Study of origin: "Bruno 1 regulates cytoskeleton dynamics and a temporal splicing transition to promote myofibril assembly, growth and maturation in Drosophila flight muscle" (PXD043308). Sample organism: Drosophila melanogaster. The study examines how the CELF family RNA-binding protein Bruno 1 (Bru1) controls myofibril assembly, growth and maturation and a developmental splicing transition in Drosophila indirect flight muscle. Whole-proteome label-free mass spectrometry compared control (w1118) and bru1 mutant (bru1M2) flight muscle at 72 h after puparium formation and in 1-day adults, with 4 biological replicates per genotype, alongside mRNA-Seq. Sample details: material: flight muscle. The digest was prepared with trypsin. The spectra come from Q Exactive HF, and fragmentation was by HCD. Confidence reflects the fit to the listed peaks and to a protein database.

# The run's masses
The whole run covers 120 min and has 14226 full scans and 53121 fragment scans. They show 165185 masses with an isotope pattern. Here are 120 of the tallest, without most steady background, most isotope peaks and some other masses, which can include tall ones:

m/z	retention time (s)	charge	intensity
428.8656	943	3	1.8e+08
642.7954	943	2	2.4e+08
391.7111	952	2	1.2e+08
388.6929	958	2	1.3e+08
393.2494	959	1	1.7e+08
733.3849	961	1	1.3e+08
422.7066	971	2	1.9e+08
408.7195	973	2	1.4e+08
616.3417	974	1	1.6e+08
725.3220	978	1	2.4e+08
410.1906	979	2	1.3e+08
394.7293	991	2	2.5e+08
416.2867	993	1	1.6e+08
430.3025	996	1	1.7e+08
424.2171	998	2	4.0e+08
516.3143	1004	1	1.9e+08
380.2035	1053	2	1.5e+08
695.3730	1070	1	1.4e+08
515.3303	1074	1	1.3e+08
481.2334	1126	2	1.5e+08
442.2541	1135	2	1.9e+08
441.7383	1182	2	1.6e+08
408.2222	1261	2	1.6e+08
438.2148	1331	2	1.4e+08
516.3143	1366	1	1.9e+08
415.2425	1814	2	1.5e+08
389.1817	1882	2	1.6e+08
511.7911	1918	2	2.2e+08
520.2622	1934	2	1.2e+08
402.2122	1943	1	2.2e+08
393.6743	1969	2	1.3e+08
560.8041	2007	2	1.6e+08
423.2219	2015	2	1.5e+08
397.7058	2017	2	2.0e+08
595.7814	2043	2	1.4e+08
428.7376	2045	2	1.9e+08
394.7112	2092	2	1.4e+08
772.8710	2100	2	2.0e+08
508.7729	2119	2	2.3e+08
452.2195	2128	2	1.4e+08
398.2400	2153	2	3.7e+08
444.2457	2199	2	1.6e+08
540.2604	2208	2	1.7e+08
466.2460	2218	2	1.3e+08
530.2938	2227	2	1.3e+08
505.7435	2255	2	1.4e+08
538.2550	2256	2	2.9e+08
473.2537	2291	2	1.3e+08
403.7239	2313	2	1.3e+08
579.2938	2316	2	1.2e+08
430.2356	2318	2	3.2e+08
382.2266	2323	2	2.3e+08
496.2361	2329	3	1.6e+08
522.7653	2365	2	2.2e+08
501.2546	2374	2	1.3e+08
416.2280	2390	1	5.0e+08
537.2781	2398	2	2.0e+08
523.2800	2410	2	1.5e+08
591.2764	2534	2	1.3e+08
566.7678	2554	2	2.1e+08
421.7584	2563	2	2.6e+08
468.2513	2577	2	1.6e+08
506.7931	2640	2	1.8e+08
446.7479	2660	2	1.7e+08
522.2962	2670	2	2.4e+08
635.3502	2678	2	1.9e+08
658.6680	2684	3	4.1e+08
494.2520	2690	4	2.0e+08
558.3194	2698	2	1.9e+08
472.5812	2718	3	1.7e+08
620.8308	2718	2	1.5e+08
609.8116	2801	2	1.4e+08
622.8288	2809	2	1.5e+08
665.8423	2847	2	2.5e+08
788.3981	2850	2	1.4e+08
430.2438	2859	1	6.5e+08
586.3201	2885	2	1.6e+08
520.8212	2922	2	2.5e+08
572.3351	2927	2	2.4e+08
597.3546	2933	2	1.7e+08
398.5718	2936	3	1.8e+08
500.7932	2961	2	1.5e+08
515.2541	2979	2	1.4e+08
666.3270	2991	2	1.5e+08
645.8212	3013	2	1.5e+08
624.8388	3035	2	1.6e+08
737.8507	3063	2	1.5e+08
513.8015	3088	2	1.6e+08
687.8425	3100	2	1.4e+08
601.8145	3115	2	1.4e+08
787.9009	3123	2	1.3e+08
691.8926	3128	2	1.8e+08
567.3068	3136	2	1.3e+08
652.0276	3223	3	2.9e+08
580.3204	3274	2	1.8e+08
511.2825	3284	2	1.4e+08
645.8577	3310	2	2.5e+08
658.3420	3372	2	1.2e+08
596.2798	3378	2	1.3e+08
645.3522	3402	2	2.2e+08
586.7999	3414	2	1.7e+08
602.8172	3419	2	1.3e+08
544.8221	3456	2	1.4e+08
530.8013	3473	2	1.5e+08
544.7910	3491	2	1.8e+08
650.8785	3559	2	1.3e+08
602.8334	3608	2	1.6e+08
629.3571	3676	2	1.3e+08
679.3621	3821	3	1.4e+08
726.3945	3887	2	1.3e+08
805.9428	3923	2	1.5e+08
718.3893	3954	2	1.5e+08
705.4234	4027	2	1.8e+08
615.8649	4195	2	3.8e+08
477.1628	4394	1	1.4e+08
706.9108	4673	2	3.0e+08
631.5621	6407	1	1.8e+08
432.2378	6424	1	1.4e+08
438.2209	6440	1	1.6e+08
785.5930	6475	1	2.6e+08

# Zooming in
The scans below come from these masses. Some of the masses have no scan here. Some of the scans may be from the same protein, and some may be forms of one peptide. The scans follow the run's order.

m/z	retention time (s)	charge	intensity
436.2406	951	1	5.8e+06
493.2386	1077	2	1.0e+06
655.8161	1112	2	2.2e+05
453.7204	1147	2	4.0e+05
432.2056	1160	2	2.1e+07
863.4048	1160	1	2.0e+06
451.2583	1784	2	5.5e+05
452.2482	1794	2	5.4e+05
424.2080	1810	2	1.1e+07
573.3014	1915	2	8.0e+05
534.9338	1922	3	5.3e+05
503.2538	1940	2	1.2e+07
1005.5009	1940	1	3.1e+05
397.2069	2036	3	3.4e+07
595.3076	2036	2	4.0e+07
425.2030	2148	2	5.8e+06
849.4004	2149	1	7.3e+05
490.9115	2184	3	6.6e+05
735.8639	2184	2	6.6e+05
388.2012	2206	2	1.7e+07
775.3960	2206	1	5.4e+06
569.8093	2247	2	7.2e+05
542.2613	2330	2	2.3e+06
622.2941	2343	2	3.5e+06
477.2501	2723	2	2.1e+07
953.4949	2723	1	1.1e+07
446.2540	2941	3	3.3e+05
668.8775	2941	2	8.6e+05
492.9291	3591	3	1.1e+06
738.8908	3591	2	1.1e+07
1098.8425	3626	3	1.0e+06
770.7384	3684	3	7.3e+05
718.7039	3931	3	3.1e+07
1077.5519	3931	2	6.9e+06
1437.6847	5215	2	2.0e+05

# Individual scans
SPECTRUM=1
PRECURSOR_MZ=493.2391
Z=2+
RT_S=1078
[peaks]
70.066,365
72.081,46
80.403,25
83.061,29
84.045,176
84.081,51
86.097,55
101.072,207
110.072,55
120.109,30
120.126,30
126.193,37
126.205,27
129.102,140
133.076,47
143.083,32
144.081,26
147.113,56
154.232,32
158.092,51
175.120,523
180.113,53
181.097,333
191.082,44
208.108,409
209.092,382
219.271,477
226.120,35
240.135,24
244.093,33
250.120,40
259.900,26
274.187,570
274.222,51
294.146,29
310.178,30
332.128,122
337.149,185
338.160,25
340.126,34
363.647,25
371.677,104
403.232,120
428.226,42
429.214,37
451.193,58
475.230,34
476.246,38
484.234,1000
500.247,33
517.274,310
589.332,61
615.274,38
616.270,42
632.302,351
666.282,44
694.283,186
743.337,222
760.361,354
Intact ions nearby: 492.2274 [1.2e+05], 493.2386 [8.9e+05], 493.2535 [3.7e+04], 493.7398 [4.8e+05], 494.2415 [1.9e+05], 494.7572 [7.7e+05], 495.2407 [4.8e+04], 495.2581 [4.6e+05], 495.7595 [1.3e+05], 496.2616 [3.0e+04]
First choice: QPQDNEVR (99%)
From: RE18101p (vir-1, Q8SZ36)
Explained peaks: {"70.066": "immonium P", "72.081": "immonium V", "84.045": "immonium E-H2O", "101.072": "a1+", "158.092": "y1-NH3+", "175.120": "y1+", "208.108": "b2-H2O+", "209.092": "b2-NH3+", "226.120": "b2+", "244.093": "internal-QD", "274.187": "y2+", "337.149": "b3-NH3+", "371.677": "y6-H2O++", "403.232": "y3+", "429.214": "y7++", "451.193": "b4-H2O+", "484.234": "p-H2O++", "500.247": "y4-NH3+", "517.274": "y4+", "615.274": "y5-NH3+", "632.302": "y5+", "694.283": "b6-H2O+", "743.337": "y6-NH3+", "760.361": "y6+"}

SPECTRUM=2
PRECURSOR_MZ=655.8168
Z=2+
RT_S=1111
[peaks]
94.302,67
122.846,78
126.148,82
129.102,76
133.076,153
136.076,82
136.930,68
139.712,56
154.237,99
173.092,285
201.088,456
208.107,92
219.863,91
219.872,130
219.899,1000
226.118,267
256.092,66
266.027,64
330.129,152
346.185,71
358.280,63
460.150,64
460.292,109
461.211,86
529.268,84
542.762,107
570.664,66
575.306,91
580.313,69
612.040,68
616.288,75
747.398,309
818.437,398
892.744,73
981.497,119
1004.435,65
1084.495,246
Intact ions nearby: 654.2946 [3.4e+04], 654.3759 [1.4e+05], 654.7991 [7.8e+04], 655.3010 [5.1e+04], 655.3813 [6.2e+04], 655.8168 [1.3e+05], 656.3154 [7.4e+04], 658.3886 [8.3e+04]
First choice: AEEYATADK(cam)QK (70%)
From: Heat shock 70 kDa protein cognate 5 (Hsc70-5, P29845), if the peptide is right
Explained peaks: {"129.102": "y1-H2O+", "136.076": "immonium Y", "173.092": "a2+", "201.088": "b2+", "330.129": "b3+", "460.292": "y3+", "575.306": "y4+", "747.398": "y6+", "818.437": "y7+", "981.497": "y8+"}

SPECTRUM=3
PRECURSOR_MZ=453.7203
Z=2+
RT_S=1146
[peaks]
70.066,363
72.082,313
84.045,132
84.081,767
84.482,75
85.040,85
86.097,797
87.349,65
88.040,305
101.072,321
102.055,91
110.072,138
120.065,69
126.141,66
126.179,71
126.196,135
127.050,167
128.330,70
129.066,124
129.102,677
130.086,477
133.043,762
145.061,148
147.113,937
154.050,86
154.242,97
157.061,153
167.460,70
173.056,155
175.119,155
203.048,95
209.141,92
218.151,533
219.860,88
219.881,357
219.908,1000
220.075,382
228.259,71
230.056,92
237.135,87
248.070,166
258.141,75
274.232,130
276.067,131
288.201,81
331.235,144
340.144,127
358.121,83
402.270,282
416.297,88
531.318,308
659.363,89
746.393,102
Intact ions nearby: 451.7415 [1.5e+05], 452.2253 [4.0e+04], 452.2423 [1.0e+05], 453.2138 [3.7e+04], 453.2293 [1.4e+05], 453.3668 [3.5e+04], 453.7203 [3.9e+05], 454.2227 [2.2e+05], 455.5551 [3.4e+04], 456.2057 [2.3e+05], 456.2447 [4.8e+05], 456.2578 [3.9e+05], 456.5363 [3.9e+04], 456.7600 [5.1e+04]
First choice: C(cam)SQEALAK (99%)
From: Probable 6-phosphogluconolactonase (Pgls, Q9VZ64)
Explained peaks: {"84.045": "immonium E-H2O", "84.081": "immonium K-NH3", "86.097": "immonium L/I", "101.072": "immonium Q", "102.055": "immonium E", "129.102": "y1-H2O+", "130.086": "y1-NH3+", "133.043": "a1+", "147.113": "y1+", "218.151": "y2+", "220.075": "a2+", "230.056": "b2-H2O+", "248.070": "b2+", "331.235": "y3+", "358.121": "b3-H2O+", "402.270": "y4+", "531.318": "y5+", "659.363": "y6+", "746.393": "y7+"}

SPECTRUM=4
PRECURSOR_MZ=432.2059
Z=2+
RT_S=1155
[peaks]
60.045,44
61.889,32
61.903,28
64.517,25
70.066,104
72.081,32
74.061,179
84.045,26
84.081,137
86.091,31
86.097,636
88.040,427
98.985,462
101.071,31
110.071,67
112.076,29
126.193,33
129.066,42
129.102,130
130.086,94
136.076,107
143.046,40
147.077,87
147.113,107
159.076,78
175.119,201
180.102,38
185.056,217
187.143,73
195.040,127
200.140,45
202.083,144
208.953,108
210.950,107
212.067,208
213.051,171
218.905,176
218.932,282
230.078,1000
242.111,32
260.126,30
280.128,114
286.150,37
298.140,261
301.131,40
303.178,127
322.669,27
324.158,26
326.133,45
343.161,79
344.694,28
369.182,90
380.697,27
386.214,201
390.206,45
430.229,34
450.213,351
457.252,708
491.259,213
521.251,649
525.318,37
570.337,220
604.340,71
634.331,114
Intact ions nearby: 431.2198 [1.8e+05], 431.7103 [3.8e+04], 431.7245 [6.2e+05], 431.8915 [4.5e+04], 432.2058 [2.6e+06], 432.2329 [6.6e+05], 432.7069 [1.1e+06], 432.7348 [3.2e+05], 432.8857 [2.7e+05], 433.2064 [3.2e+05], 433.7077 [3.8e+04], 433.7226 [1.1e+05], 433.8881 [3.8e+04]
First choice: DNIAM(ox)QR (99%)
From: Heat shock 70 kDa protein cognate 5 (Hsc70-5, P29845)
Explained peaks: {"84.045": "immonium Q-NH3", "86.097": "immonium L/I", "88.040": "a1+", "101.071": "immonium Q", "175.119": "y1+", "202.083": "a2+", "212.067": "b2-H2O+", "213.051": "b2-NH3+", "230.078": "b2+", "286.150": "y2-NH3+", "303.178": "y2+", "326.133": "b3-NH3+", "343.161": "b3+", "386.214": "y3-CH4SO+", "450.213": "y3+", "457.252": "y4-CH4SO+", "521.251": "y4+", "570.337": "y5-CH4SO+", "634.331": "y5+"}

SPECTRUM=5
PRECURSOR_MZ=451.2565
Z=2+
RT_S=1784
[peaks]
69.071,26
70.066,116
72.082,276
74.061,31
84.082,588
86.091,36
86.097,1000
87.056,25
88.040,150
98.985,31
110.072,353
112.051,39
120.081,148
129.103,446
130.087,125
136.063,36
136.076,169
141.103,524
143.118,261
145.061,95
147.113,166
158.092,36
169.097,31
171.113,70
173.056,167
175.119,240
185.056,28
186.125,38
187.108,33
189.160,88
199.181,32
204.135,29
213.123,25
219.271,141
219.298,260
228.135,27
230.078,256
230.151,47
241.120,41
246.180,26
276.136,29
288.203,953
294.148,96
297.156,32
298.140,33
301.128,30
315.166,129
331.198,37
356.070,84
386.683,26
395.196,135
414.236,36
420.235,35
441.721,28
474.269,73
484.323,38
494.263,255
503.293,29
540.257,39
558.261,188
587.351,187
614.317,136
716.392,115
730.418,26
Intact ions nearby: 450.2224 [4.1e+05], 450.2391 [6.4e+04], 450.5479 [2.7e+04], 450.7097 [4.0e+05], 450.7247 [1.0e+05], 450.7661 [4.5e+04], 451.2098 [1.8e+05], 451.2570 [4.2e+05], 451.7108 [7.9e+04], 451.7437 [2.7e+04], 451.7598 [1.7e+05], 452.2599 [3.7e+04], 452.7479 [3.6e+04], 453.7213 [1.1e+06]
First choice: K(cam)EIADLR (35%)
From: Heat shock 70 kDa protein cognate 5 (Hsc70-5, P29845), if the peptide is right
Explained peaks: {"86.097": "immonium L/I", "88.040": "immonium D", "158.092": "y1-NH3+", "175.119": "y1+", "288.203": "y2+", "297.156": "b2-H2O+", "298.140": "b2-NH3+", "315.166": "b2+", "474.269": "y4+", "587.351": "y5+", "614.317": "b5+", "716.392": "y6+"}

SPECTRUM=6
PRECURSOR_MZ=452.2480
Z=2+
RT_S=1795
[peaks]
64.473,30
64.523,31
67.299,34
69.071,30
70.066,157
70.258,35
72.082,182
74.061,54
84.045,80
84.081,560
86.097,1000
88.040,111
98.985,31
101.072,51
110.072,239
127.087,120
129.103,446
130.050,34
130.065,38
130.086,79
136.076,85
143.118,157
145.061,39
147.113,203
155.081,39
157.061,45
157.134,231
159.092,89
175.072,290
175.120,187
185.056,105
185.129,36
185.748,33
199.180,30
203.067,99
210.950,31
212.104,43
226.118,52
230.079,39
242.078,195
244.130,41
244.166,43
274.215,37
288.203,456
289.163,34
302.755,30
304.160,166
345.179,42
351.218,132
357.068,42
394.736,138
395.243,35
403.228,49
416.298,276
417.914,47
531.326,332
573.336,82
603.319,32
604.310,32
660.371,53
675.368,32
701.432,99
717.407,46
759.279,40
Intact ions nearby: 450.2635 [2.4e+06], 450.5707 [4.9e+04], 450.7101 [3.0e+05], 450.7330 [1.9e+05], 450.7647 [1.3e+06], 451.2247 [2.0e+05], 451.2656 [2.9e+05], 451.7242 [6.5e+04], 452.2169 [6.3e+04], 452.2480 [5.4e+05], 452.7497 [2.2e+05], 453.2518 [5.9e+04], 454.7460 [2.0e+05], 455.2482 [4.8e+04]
First choice: no peptide assigned

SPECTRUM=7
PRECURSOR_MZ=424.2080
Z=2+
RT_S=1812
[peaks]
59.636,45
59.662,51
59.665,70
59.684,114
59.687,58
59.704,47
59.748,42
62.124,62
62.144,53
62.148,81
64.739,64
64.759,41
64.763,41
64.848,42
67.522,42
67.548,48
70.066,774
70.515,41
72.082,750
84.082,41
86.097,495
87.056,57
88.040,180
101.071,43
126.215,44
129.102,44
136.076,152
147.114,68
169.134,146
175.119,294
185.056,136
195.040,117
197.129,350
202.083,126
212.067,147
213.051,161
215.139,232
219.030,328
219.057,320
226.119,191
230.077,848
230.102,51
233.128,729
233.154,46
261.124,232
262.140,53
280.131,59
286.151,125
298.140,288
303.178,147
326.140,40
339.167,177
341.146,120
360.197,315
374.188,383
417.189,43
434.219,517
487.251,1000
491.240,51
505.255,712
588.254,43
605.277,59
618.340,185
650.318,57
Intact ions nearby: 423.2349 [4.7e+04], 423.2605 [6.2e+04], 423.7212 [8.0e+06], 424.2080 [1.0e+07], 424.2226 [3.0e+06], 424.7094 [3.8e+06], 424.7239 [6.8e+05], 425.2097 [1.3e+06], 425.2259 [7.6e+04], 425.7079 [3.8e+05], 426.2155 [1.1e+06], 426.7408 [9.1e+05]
Relative to scan 4, this peptide measures about 16.00 Da lighter. The peaks in common include scan 4's b2+, y1+ and y2+. Moved by the same mass: that scan's y3+ to 434.219, y4+ to 505.255, y5+ to 618.340.
First choice: DNIAMQR (99%)
From: Heat shock 70 kDa protein cognate 5 (Hsc70-5, P29845)
Explained peaks: {"86.097": "immonium L/I", "87.056": "immonium N", "88.040": "a1+", "101.071": "immonium Q", "175.119": "y1+", "202.083": "a2+", "212.067": "b2-H2O+", "213.051": "b2-NH3+", "230.077": "b2+", "286.151": "y2-NH3+", "303.178": "y2+", "417.189": "y3-NH3+", "434.219": "y3+", "505.255": "y4+", "618.340": "y5+"}

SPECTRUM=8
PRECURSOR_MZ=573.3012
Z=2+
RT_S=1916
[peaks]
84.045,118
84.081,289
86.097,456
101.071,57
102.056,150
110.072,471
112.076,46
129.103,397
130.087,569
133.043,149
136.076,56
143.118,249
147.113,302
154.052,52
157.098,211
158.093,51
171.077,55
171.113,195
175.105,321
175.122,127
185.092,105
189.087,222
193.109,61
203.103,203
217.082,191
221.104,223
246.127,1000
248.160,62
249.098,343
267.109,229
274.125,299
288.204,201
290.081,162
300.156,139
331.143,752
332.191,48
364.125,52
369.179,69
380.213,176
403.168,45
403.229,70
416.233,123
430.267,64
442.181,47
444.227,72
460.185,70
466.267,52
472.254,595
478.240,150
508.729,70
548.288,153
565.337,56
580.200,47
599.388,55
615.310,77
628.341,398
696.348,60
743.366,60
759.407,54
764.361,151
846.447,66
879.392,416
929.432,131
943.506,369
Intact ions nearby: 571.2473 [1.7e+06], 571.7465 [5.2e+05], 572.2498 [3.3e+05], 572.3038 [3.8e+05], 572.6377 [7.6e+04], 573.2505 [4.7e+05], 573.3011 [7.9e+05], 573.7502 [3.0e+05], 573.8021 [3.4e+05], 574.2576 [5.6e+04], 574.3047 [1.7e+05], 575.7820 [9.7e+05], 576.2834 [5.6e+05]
First choice: TTPSH(cam)VAFTK (90%)
From: Heat shock 70 kDa protein cognate 5 (Hsc70-5, P29845)
Explained peaks: {"84.081": "immonium K-NH3", "110.072": "immonium H", "129.103": "y1-H2O+", "130.087": "y1-NH3+", "147.113": "y1+", "175.105": "a2+", "185.092": "b2-H2O+", "203.103": "b2+", "248.160": "y2+", "300.156": "b3+", "369.179": "b4-H2O+", "380.213": "y6++", "466.267": "y4+", "472.254": "y8++", "478.240": "internal-PSH(cam)V", "565.337": "y5+", "696.348": "internal-PSH(cam)VAF", "759.407": "y6+", "846.447": "y7+", "943.506": "y8+"}

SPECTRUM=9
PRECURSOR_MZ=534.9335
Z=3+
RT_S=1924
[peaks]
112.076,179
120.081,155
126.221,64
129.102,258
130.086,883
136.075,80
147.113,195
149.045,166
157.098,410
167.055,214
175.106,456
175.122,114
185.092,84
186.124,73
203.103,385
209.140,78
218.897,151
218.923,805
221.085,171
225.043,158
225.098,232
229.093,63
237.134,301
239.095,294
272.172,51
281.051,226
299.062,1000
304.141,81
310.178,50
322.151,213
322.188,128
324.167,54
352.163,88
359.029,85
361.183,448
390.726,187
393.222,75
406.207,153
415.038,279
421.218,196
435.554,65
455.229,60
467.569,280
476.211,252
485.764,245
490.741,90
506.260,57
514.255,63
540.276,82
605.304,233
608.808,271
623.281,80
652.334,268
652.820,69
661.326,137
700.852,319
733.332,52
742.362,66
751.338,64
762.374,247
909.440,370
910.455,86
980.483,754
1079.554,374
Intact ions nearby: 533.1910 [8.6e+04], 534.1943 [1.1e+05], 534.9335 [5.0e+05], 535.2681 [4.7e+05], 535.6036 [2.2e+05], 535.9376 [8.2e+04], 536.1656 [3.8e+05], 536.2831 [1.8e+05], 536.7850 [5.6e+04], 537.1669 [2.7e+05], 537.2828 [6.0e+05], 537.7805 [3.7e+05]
Against scan 8, this peptide measures about 457.19 Da heavier. Recurring here: scan 8's b2+. Shifted by that mass, divided by the ion's charge: scan 8's y6++ to 608.808 (y10++ here), y8++ to 700.852 (y12++ here).
First choice: TTPSHVAFTK(cam)DGER (90%)
From: Heat shock 70 kDa protein cognate 5 (Hsc70-5, P29845)
Explained peaks: {"120.081": "immonium F", "175.106": "a2+", "175.122": "y1+", "185.092": "b2-H2O+", "203.103": "b2+", "304.141": "internal-PSH-H2O", "322.151": "internal-PSH", "324.167": "internal-SHV", "361.183": "y3+", "421.218": "b8++", "455.229": "y7++", "467.569": "y12+++", "476.211": "y4+", "490.741": "y8++", "540.276": "y9++", "605.304": "b6-H2O+", "608.808": "y10++", "652.334": "y11++", "661.326": "y5+", "700.852": "y12++", "742.362": "y13-H2O++", "762.374": "y6+", "909.440": "y7+", "980.483": "y8+", "1079.554": "y9+"}

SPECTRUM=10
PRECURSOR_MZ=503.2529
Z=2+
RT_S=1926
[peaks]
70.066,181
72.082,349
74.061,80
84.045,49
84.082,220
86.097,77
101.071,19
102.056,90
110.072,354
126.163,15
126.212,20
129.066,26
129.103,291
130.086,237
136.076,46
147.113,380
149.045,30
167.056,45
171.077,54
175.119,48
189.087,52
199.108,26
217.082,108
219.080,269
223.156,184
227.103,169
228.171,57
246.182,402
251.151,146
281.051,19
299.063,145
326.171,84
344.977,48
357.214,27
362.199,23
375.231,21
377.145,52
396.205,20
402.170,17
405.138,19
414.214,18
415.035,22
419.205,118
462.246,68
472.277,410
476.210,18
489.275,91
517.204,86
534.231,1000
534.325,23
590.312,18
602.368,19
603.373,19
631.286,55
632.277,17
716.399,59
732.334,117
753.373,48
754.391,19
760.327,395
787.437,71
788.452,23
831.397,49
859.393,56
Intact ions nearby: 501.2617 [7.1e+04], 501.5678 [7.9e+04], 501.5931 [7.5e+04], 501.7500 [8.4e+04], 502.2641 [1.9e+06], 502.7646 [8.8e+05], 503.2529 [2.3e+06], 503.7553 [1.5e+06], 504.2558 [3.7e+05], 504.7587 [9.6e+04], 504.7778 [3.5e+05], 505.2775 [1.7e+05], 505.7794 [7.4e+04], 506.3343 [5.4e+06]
First choice: RFDDPEVK (99%)
From: Heat shock 70 kDa protein cognate 5 (Hsc70-5, P29845)
Explained peaks: {"70.066": "immonium P", "72.082": "immonium V", "84.045": "immonium E-H2O", "84.082": "immonium K-NH3", "102.056": "immonium E", "129.103": "y1-H2O+", "130.086": "y1-NH3+", "147.113": "y1+", "199.108": "internal-PE-CO", "227.103": "internal-PE", "228.171": "y2-H2O+", "246.182": "y2+", "326.171": "internal-PEV", "357.214": "y3-H2O+", "419.205": "b3+", "472.277": "y4+", "517.204": "b4-NH3+", "534.231": "b4+", "631.286": "b5+", "732.334": "a6+", "760.327": "b6+", "831.397": "y7-H2O+", "859.393": "b7+"}

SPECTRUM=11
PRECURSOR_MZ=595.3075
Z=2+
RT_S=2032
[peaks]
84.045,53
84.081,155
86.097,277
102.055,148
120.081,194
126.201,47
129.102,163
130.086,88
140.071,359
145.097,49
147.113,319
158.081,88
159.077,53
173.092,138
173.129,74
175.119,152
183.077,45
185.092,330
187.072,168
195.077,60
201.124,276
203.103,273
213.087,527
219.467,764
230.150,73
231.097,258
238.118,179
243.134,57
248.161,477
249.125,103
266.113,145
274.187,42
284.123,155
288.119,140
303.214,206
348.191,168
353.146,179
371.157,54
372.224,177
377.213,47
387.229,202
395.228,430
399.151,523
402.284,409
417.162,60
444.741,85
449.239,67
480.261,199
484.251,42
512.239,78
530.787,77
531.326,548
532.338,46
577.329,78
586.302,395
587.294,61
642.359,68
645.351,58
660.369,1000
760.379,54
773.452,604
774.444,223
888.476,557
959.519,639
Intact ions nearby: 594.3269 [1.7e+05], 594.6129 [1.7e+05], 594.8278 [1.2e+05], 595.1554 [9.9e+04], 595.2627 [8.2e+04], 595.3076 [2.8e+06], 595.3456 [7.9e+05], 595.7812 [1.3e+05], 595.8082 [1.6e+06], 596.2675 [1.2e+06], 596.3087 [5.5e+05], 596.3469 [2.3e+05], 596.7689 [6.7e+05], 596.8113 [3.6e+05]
First choice: ETADLEEVRK (99%)
From: Heat shock 70 kDa protein cognate 5 (Hsc70-5, P29845)
Explained peaks: {"84.045": "immonium E-H2O", "84.081": "immonium K-NH3", "86.097": "immonium L/I", "102.055": "a1+", "129.102": "y1-H2O+", "130.086": "y1-NH3+", "145.097": "internal-TA-CO", "147.113": "y1+", "159.077": "internal-AD-CO", "173.092": "internal-TA", "187.072": "internal-AD", "203.103": "a2+", "213.087": "b2-H2O+", "231.097": "b2+", "243.134": "internal-LE", "284.123": "b3-H2O+", "288.119": "internal-TAD", "303.214": "y2+", "387.229": "y6++", "399.151": "b4-H2O+", "402.284": "y3+", "417.162": "b4+", "444.741": "y7++", "480.261": "y8++", "512.239": "b5-H2O+", "530.787": "y9++", "531.326": "y4+", "586.302": "p-H2O++", "642.359": "y5-H2O+", "660.369": "y5+", "773.452": "y6+", "888.476": "y7+", "959.519": "y8+"}

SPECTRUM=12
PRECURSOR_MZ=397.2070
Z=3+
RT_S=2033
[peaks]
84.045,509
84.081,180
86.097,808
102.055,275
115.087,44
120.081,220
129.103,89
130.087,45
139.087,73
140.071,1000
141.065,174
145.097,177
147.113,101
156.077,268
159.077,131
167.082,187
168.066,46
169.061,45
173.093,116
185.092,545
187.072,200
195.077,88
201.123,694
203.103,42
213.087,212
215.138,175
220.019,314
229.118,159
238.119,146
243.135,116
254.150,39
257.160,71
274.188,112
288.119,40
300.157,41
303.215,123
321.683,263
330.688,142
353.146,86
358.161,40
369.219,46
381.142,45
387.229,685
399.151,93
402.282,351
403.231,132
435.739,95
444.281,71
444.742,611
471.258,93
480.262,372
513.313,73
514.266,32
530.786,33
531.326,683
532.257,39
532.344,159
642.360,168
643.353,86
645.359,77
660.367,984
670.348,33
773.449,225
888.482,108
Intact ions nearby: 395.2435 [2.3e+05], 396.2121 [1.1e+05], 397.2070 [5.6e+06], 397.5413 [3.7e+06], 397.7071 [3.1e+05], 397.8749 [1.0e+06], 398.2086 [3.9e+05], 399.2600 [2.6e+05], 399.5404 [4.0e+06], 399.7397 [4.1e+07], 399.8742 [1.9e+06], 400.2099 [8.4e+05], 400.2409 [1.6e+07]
The same neutral mass as scan 11, at another charge and at about the same time. The peaks in common include scan 11's y4+, y5+, y6+, y6++, y7+, y7++, y8++ and y9++.
First choice: ETADLEEVRK (99%)
From: Heat shock 70 kDa protein cognate 5 (Hsc70-5, P29845)
Explained peaks: {"84.045": "immonium E-H2O", "84.081": "immonium K-NH3", "86.097": "immonium L/I", "102.055": "a1+", "129.103": "y1-H2O+", "130.087": "y1-NH3+", "145.097": "internal-TA-CO", "147.113": "y1+", "159.077": "internal-AD-CO", "173.093": "internal-TA", "187.072": "internal-AD", "201.123": "internal-DL-CO", "203.103": "a2+", "213.087": "b2-H2O+", "215.138": "internal-LE-CO", "229.118": "internal-DL", "243.135": "internal-LE", "257.160": "y4-H2O++", "288.119": "internal-TAD", "300.157": "internal-ADL", "303.215": "y2+", "321.683": "y5-H2O++", "330.688": "y5++", "358.161": "internal-DLE", "387.229": "y6++", "399.151": "b4-H2O+", "402.282": "y3+", "435.739": "y7-H2O++", "444.742": "y7++", "471.258": "y8-H2O++", "480.262": "y8++", "513.313": "y4-H2O+", "514.266": "internal-EEVR", "530.786": "y9++", "531.326": "y4+", "642.360": "y5-H2O+", "660.367": "y5+", "773.449": "y6+", "888.482": "y7+"}

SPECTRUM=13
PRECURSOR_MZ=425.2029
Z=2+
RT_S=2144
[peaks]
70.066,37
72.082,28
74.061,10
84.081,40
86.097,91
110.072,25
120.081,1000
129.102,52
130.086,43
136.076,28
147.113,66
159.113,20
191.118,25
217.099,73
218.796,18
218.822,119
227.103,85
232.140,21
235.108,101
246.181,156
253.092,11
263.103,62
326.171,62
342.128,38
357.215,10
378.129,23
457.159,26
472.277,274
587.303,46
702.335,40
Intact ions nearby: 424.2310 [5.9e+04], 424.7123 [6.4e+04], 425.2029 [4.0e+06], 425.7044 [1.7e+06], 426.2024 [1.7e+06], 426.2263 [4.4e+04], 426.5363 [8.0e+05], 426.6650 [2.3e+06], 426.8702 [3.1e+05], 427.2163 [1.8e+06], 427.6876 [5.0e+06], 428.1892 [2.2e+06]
Against scan 10, the neutral mass is about 156.10 Da lighter. Recurring here: scan 10's y1+, y2+ and y4+. Shifted by that mass: scan 10's b3+ to 263.103 (b2+ here), b4+ to 378.129 (b3+ here).
First choice: FDDPEVK (99%)
From: Heat shock 70 kDa protein cognate 5 (Hsc70-5, P29845)
Explained peaks: {"70.066": "immonium P", "72.082": "immonium V", "84.081": "immonium K-NH3", "120.081": "immonium F", "129.102": "y1-H2O+", "130.086": "y1-NH3+", "147.113": "y1+", "227.103": "internal-PE", "235.108": "a2+", "246.181": "y2+", "263.103": "b2+", "326.171": "internal-PEV", "342.128": "internal-DPE", "357.215": "y3-H2O+", "378.129": "b3+", "457.159": "internal-DDPE", "472.277": "y4+", "587.303": "y5+", "702.335": "y6+"}

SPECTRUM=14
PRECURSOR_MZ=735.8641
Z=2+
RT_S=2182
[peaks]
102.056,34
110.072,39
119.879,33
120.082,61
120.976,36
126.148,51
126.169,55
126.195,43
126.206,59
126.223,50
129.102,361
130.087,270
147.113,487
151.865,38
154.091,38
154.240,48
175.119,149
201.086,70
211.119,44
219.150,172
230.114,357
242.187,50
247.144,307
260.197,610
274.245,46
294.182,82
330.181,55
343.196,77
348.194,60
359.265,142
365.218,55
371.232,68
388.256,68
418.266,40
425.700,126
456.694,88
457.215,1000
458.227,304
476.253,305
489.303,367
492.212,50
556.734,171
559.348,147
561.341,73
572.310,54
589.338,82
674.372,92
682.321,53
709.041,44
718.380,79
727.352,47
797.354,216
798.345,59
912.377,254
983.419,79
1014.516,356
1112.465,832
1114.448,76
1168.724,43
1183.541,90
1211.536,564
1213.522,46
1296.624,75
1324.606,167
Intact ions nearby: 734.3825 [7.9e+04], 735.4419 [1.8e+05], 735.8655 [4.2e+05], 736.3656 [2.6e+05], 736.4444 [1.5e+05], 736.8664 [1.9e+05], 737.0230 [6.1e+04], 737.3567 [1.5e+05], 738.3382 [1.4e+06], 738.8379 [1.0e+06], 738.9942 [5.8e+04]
First choice: ARNDPQDDAEVIK (99%)
From: RE18101p (vir-1, Q8SZ36)
Explained peaks: {"102.056": "immonium E", "129.102": "y1-H2O+", "130.087": "y1-NH3+", "147.113": "y1+", "201.086": "internal-AE", "211.119": "b2-NH3+", "242.187": "y2-H2O+", "260.197": "y2+", "359.265": "y3+", "456.694": "b8++", "457.215": "b4+", "492.212": "b9++", "556.734": "b10++", "559.348": "y5+", "674.372": "y6+", "682.321": "b6+", "727.352": "p-NH3++", "797.354": "b7+", "912.377": "b8+", "983.419": "b9+", "1014.516": "y9+", "1112.465": "b10+", "1183.541": "a11+", "1211.536": "b11+", "1296.624": "a12+", "1324.606": "b12+"}

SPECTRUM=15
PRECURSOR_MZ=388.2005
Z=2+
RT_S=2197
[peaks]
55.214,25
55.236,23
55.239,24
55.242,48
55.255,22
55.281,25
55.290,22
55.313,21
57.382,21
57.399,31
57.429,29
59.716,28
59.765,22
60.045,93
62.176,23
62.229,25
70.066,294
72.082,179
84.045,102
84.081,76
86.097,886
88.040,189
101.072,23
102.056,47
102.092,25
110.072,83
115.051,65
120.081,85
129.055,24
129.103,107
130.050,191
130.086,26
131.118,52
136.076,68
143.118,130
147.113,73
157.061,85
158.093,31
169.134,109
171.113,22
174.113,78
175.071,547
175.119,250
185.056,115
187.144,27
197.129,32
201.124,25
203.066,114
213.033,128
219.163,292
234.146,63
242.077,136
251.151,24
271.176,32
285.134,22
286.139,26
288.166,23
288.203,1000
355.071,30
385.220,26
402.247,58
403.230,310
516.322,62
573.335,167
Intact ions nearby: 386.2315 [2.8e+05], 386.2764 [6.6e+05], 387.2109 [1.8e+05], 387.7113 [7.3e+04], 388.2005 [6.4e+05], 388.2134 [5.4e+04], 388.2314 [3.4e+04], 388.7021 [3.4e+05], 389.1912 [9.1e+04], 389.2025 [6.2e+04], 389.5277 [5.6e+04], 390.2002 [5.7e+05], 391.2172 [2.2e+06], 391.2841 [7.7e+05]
First choice: DSGIDIR (99%)
From: Heat shock 70 kDa protein cognate 5 (Hsc70-5, P29845)
Explained peaks: {"60.045": "immonium S", "86.097": "immonium L/I", "88.040": "a1+", "143.118": "internal-GI-CO", "158.093": "y1-NH3+", "171.113": "internal-GI", "175.071": "a2+", "175.119": "y1+", "185.056": "b2-H2O+", "203.066": "b2+", "242.077": "b3-H2O+", "271.176": "y2-NH3+", "286.139": "internal-GID", "288.203": "y2+", "385.220": "y3-H2O+", "403.230": "y3+", "573.335": "y5+"}

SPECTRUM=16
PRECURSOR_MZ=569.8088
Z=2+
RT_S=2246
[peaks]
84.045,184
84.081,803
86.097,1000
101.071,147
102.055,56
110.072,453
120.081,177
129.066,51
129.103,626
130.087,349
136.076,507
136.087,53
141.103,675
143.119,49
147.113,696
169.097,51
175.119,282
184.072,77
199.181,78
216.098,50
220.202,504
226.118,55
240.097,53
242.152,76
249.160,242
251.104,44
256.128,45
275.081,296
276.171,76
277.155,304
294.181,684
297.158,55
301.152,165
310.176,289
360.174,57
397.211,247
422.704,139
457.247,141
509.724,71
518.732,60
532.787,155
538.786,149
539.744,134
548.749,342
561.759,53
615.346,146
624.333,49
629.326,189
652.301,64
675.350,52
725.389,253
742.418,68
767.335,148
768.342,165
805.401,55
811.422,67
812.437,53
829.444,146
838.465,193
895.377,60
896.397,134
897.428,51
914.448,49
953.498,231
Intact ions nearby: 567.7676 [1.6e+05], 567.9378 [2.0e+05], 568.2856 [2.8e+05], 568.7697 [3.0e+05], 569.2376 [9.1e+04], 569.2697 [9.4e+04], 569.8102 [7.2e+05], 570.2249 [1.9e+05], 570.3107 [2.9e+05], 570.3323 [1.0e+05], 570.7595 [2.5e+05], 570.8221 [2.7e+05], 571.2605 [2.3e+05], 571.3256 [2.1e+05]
First choice: K(cam)DITNLSYK (85%) / (cam)-KDITNLSYK (5%)
From: Heat shock 70 kDa protein cognate 5 (Hsc70-5, P29845)
Explained peaks for the leading candidate: {"84.081": "immonium K-NH3", "86.097": "immonium L/I", "129.103": "y1-H2O+", "130.087": "y1-NH3+", "136.076": "immonium Y", "147.113": "y1+", "301.152": "b2+", "310.176": "y2+", "397.211": "y3+", "624.333": "y5+", "629.326": "b5+", "725.389": "y6+", "742.418": "b6+", "811.422": "b7-H2O+", "829.444": "b7+", "838.465": "y7+", "953.498": "y8+"}

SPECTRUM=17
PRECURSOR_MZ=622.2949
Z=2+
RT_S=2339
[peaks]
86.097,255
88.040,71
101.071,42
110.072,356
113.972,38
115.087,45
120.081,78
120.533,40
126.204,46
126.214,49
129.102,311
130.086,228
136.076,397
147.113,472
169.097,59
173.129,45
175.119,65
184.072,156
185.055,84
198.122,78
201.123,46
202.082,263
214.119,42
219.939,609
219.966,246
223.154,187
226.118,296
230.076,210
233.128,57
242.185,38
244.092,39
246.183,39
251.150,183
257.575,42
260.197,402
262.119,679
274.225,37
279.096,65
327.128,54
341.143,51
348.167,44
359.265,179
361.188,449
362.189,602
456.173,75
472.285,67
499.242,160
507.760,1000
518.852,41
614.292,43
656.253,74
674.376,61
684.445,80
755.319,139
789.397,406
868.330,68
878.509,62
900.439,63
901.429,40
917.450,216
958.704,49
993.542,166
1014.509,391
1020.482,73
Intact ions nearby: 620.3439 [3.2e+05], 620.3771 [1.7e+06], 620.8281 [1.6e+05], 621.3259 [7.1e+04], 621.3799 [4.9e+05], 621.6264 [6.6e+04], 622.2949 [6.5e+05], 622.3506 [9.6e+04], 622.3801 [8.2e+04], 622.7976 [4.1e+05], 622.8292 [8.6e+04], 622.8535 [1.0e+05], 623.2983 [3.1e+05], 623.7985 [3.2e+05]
Against scan 14, this peptide measures about 227.14 Da lighter. Shared peaks include scan 14's y1+, y2+, y3+, y6+ and y9+. Moved by the same mass: scan 14's b4+ to 230.076 (b2+ here).
First choice: NDPQDDAEVIK (99%)
From: RE18101p (vir-1, Q8SZ36)
Explained peaks: {"86.097": "immonium L/I", "88.040": "immonium D", "101.071": "immonium Q", "129.102": "y1-H2O+", "130.086": "y1-NH3+", "147.113": "y1+", "202.082": "a2+", "230.076": "b2+", "242.185": "y2-H2O+", "260.197": "y2+", "327.128": "b3+", "341.143": "internal-DPQ", "359.265": "y3+", "456.173": "internal-DPQD", "499.242": "y9-NH3++", "507.760": "y9++", "656.253": "internal-PQDDAE", "674.376": "y6+", "789.397": "y7+", "900.439": "y8-NH3+", "917.450": "y8+", "1014.509": "y9+"}

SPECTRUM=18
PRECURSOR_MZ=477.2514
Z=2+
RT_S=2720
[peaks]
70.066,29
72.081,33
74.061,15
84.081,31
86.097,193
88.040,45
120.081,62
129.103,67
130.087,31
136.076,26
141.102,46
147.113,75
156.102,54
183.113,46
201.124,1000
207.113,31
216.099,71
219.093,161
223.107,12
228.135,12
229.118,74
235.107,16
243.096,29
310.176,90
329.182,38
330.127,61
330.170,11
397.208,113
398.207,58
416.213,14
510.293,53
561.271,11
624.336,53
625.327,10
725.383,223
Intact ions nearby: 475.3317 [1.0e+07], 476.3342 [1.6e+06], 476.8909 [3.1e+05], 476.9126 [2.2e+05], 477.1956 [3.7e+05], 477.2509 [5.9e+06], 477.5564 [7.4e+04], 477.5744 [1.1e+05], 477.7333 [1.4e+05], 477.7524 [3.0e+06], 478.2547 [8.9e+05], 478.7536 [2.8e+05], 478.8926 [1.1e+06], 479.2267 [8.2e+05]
Compared with scan 16, the neutral mass is about 185.11 Da lighter. Recurring here: scan 16's y1+, y2+, y3+, y5+ and y6+.
First choice: DITNLSYK (99%)
From: Heat shock 70 kDa protein cognate 5 (Hsc70-5, P29845)
Explained peaks: {"74.061": "immonium T", "84.081": "immonium K-NH3", "86.097": "immonium L/I", "88.040": "a1+", "129.103": "y1-H2O+", "130.087": "y1-NH3+", "136.076": "immonium Y", "147.113": "y1+", "201.124": "a2+", "216.099": "internal-TN", "228.135": "internal-NL", "229.118": "b2+", "310.176": "y2+", "329.182": "internal-ITN", "397.208": "y3+", "416.213": "internal-TNLS", "510.293": "y4+", "624.336": "y5+", "725.383": "y6+"}

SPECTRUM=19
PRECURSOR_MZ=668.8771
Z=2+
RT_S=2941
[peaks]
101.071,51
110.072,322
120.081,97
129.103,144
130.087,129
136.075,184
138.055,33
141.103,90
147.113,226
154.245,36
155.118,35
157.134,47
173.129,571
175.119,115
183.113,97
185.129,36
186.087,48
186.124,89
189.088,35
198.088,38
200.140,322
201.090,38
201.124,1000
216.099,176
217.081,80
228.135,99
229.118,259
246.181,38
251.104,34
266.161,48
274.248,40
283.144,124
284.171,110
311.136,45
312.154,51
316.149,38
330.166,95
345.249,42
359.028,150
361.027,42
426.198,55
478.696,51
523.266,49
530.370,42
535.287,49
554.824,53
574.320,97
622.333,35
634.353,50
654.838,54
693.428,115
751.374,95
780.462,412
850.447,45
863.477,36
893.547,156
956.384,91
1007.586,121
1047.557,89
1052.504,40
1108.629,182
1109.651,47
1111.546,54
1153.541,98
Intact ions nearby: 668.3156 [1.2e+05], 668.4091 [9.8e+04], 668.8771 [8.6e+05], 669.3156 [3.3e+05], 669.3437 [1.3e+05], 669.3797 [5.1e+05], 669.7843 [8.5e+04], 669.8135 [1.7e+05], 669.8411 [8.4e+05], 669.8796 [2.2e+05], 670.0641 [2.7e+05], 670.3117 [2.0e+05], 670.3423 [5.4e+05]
Relative to scan 18, the neutral mass is about 383.25 Da heavier. Shared peaks include scan 18's b2+ and y1+. Shifted by that mass: scan 18's y2+ to 693.428 (y5+ here), y3+ to 780.462 (y6+ here), y4+ to 893.547 (y7+ here), y5+ to 1007.586 (y8+ here), y6+ to 1108.629 (y9+ here).
First choice: DITNLSYK(cam)VVK (90%)
From: Heat shock 70 kDa protein cognate 5 (Hsc70-5, P29845)
Explained peaks: {"129.103": "y1-H2O+", "130.087": "y1-NH3+", "136.075": "immonium Y", "147.113": "y1+", "198.088": "internal-TN-H2O", "200.140": "internal-NL-CO", "201.124": "a2+", "216.099": "internal-TN", "228.135": "internal-NL", "229.118": "b2+", "246.181": "y2+", "251.104": "internal-SY", "312.154": "b3-H2O+", "330.166": "b3+", "345.249": "y3+", "426.198": "b4-H2O+", "530.370": "y4+", "535.287": "internal-SYK(cam)V", "554.824": "y9++", "693.428": "y5+", "780.462": "y6+", "893.547": "y7+", "1007.586": "y8+", "1108.629": "y9+"}

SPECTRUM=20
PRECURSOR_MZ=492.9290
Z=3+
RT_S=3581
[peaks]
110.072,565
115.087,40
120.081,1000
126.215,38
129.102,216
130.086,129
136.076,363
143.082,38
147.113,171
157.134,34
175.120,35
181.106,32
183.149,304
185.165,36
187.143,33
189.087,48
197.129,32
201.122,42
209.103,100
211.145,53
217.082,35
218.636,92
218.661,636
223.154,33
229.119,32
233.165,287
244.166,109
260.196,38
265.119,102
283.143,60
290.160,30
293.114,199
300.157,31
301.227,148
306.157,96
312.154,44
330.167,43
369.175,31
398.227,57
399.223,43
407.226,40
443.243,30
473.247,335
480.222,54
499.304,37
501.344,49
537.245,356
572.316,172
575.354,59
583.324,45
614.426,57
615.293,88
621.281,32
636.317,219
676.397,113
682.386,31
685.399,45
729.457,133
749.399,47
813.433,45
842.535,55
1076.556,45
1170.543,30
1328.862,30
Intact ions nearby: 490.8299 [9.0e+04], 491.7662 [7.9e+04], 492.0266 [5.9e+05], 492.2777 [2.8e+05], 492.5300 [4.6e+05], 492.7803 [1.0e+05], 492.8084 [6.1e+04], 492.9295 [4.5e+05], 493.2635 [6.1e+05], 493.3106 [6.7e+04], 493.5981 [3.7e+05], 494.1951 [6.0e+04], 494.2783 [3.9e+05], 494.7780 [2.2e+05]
First choice: SEIGEVLLVGGM(ox)TR (90%)
From: Heat shock 70 kDa protein cognate 5 (Hsc70-5, P29845)
Explained peaks: {"175.120": "y1+", "189.087": "a2+", "217.082": "b2+", "312.154": "b3-H2O+", "330.167": "b3+", "369.175": "b4-H2O+", "473.247": "y5-CH4SO+", "480.222": "y4+", "537.245": "y5+", "572.316": "y6-CH4SO+", "615.293": "b6+", "636.317": "y6+", "685.399": "y7-CH4SO+", "749.399": "y7+"}

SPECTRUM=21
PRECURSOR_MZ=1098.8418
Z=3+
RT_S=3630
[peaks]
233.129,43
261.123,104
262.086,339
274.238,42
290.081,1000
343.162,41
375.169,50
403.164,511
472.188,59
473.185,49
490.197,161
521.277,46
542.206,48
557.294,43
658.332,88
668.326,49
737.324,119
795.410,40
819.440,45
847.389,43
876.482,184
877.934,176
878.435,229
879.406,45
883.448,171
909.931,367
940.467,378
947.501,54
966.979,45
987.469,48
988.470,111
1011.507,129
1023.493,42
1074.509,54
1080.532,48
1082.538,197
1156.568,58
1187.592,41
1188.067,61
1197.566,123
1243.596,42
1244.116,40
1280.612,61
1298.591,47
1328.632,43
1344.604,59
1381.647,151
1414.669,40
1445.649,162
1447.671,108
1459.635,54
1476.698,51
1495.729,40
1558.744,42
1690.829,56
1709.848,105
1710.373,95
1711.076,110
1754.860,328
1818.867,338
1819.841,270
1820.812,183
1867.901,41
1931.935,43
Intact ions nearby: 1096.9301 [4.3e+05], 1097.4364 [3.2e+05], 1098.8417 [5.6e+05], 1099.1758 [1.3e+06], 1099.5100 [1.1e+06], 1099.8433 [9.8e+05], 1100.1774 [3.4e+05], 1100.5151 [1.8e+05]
First choice: C(cam)ELSSSQQTDINLPYLTM(ox)DAAGPQHM(ox)NLK (99%)
From: Heat shock 70 kDa protein cognate 5 (Hsc70-5, P29845)
Explained peaks: {"233.129": "internal-PY-CO", "261.123": "internal-PY", "262.086": "a2+", "290.081": "b2+", "343.162": "internal-DIN", "375.169": "a3+", "403.164": "b3+", "472.188": "b4-H2O+", "490.197": "b4+", "521.277": "y4+", "658.332": "y5+", "877.934": "y16-CH4SO++", "878.435": "y16-CH4SO++ isotope", "883.448": "y7+", "909.931": "y16++", "940.467": "y8+", "947.501": "y9-CH4SO+", "1011.507": "y9+", "1023.493": "y18++", "1082.538": "y10+", "1188.067": "y21++", "1197.566": "y11+", "1243.596": "y22-NH3++", "1280.612": "y12-CH4SO+", "1344.604": "y12+", "1381.647": "y13-CH4SO+", "1445.649": "y13+", "1459.635": "b13-NH3+", "1558.744": "y14+", "1754.860": "y16-CH4SO+", "1818.867": "y16+", "1931.935": "y17+"}

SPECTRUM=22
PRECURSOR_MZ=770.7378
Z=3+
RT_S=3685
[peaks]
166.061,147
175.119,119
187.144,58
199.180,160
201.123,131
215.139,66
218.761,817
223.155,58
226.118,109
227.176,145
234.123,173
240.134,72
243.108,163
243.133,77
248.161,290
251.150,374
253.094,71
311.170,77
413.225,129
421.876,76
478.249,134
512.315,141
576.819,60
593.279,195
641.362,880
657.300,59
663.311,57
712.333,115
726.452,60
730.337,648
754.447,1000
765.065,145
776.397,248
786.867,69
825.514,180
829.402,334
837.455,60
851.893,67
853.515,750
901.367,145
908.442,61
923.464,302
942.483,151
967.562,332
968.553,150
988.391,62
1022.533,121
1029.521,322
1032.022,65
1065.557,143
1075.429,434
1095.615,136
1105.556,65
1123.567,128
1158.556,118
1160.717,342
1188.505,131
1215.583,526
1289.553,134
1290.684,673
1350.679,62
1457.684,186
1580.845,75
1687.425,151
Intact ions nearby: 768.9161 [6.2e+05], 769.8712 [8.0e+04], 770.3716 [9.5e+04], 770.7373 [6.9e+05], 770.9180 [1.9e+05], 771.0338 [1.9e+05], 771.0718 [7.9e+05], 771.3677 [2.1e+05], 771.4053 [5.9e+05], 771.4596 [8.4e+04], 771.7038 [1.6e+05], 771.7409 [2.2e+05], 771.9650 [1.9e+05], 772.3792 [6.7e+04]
First choice: RELIEIVNQGESIVHDTETK (99%)
From: Heat shock 70 kDa protein cognate 5 (Hsc70-5, P29845)
Explained peaks: {"199.180": "internal-LI-CO", "201.123": "internal-SI", "215.139": "internal-EL-CO", "227.176": "internal-LI", "243.108": "internal-NQ", "243.133": "internal-EL", "248.161": "y2+", "253.094": "internal-HD", "478.249": "y4+", "512.315": "b4+", "576.819": "b10++", "593.279": "y5+", "641.362": "b5+", "663.311": "y12-H2O++", "712.333": "y6-H2O+", "726.452": "a6+", "730.337": "y6+", "754.447": "b6+", "765.065": "p-NH3+++", "825.514": "a7+", "829.402": "y7+", "853.515": "b7+", "942.483": "y8+", "967.562": "b8+", "1029.521": "y9+", "1032.022": "b18++", "1095.615": "b9+", "1158.556": "y10+", "1215.583": "y11+", "1350.679": "b12-H2O+", "1457.684": "y13+", "1580.845": "b14+"}
Looks chimeric with: YRDDILFVTISSDEEDHTR, charge 3, m/z 771.03; its peaks: y1+ 175.119, y3+ 413.225, b6+ 776.397, y7+ 901.367, b7+ 923.464, y8+ 988.391, b8+ 1022.533, y9+ 1075.429, y10+ 1188.505, y11+ 1289.553

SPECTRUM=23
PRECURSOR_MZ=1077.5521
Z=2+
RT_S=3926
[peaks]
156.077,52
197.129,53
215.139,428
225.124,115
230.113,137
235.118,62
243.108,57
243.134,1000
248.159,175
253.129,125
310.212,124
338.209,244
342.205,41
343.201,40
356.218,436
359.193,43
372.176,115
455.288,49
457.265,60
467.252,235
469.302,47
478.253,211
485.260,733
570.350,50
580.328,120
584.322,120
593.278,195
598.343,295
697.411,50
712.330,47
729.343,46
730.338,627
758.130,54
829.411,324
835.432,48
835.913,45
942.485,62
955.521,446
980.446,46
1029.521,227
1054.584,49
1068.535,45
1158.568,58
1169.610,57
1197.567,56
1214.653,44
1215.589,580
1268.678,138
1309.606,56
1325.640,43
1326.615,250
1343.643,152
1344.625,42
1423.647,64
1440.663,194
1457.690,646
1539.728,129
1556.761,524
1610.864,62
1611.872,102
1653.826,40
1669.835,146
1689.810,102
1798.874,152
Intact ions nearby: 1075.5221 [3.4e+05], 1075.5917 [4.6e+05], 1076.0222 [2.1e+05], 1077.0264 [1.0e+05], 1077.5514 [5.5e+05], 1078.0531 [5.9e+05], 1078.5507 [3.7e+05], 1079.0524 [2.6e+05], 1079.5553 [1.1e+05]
Against scan 22, this peptide measures about 156.10 Da lighter. Recurring here: that scan's y5+, y6+, y7+, y8+, y9+, y10+, y11+ and y13+. Moved by the same mass: scan 22's b4+ to 356.218 (b3+ here), b5+ to 485.260 (b4+ here), b6+ to 598.343 (b5+ here), b7+ to 697.411 (b6+ here).
First choice: ELIEIVNQGESIVHDTETK (99%)
From: Heat shock 70 kDa protein cognate 5 (Hsc70-5, P29845)
Explained peaks: {"215.139": "a2+", "225.124": "b2-H2O+", "243.108": "internal-NQ", "243.134": "b2+", "248.159": "y2+", "338.209": "b3-H2O+", "342.205": "internal-EIV", "356.218": "b3+", "359.193": "y3-H2O+", "455.288": "internal-IEIV", "457.265": "a4+", "467.252": "b4-H2O+", "469.302": "internal-LIEI", "478.253": "y4+", "485.260": "b4+", "570.350": "a5+", "580.328": "b5-H2O+", "593.278": "y5+", "598.343": "b5+", "697.411": "b6+", "712.330": "y6-H2O+", "729.343": "y13++", "730.338": "y6+", "829.411": "y7+", "835.432": "y15++", "942.485": "y8+", "1029.521": "y9+", "1068.535": "p-H2O++", "1158.568": "y10+", "1197.567": "y11-H2O+", "1215.589": "y11+", "1325.640": "y12-H2O+", "1326.615": "y12-NH3+", "1343.643": "y12+", "1440.663": "y13-NH3+", "1457.690": "y13+", "1539.728": "y14-NH3+", "1556.761": "y14+", "1669.835": "y15+", "1798.874": "y16+"}

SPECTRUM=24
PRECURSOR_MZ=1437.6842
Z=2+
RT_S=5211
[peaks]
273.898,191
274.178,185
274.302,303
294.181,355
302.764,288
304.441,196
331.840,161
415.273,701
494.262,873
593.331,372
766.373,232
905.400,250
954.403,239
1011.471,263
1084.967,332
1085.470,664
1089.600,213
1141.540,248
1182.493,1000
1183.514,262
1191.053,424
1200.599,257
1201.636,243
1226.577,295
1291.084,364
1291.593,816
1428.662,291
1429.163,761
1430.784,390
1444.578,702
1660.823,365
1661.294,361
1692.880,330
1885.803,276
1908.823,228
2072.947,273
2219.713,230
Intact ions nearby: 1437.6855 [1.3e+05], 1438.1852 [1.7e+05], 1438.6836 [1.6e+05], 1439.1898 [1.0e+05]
First choice: STNGDTLLGGEDFDNHIVNFLVAEFK plus a sodium ion in place of a proton (+21.982 Da), site not determined (40%)
From: Heat shock 70 kDa protein cognate 5 (Hsc70-5, P29845), if the peptide is right
Explained peaks: {"294.181": "y2+", "494.262": "y4+", "593.331": "y5+", "1182.493": "b12+", "1191.053": "b22++", "1200.599": "y21++", "1226.577": "b23++", "1291.084": "b24++", "1291.593": "b24++ isotope", "1429.163": "p-NH3++", "1430.784": "y12+", "1444.578": "b14+", "1692.880": "y14+"}

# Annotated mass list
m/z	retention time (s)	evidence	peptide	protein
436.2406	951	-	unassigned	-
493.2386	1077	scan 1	QPQDNEVR	vir-1
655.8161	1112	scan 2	AEEYATADK(cam)QK (uncertain)	Hsc70-5, if the peptide is right
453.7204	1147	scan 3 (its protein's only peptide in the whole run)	C(cam)SQEALAK	Pgls (rests on one peptide)
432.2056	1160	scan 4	DNIAM(ox)QR	Hsc70-5
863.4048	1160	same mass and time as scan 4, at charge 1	DNIAM(ox)QR	Hsc70-5
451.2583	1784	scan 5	K(cam)EIADLR (only a guess)	Hsc70-5, if the peptide is right
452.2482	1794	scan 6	unassigned	-
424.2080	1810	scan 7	DNIAMQR	Hsc70-5
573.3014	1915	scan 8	TTPSH(cam)VAFTK	Hsc70-5
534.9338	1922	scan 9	TTPSHVAFTK(cam)DGER	Hsc70-5
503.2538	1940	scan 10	RFDDPEVK	Hsc70-5
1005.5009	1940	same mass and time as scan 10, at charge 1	RFDDPEVK	Hsc70-5
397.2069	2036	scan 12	ETADLEEVRK	Hsc70-5
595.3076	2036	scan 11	ETADLEEVRK	Hsc70-5
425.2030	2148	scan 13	FDDPEVK	Hsc70-5
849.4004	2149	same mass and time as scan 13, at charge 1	FDDPEVK	Hsc70-5
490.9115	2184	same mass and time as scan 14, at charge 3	ARNDPQDDAEVIK	vir-1
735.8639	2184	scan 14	ARNDPQDDAEVIK	vir-1
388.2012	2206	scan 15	DSGIDIR	Hsc70-5
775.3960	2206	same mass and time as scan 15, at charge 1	DSGIDIR	Hsc70-5
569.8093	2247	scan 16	K(cam)DITNLSYK (site uncertain)	Hsc70-5
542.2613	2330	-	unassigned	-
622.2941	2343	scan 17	NDPQDDAEVIK	vir-1
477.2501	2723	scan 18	DITNLSYK	Hsc70-5
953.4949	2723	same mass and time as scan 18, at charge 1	DITNLSYK	Hsc70-5
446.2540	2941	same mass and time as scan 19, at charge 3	DITNLSYK(cam)VVK	Hsc70-5
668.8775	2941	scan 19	DITNLSYK(cam)VVK	Hsc70-5
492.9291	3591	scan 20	SEIGEVLLVGGM(ox)TR	Hsc70-5
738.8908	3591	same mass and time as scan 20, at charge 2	SEIGEVLLVGGM(ox)TR	Hsc70-5
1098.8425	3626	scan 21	C(cam)ELSSSQQTDINLPYLTM(ox)DAAGPQHM(ox)NLK	Hsc70-5
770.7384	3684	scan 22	RELIEIVNQGESIVHDTETK	Hsc70-5
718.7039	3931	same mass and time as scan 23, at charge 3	ELIEIVNQGESIVHDTETK	Hsc70-5
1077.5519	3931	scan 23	ELIEIVNQGESIVHDTETK	Hsc70-5
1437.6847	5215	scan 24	STNGDTLLGGEDFDNHIVNFLVAEFK with a sodium ion in place of a proton (+21.982 Da); the site is not settled (only a guess)	Hsc70-5, if the peptide is right

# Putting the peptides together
- Scans 1, 14 and 17: 3 peptides of RE18101p (vir-1, Q8SZ36). These scans cover residues 22-34 and 220-227 of its 431 residues.
- Scans 4, 7, 8, 9, 10, 11, 12, 13, 15, 16, 18, 19, 20, 21, 22 and 23: 14 peptides of Heat shock 70 kDa protein cognate 5 (Hsc70-5, P29845). These scans cover residues 85-98, 126-145, 293-299, 301-307, 317-345, 378-391, 576-595 and 626-635 of its 686 residues. Scans 2, 5 and 24 may belong here too.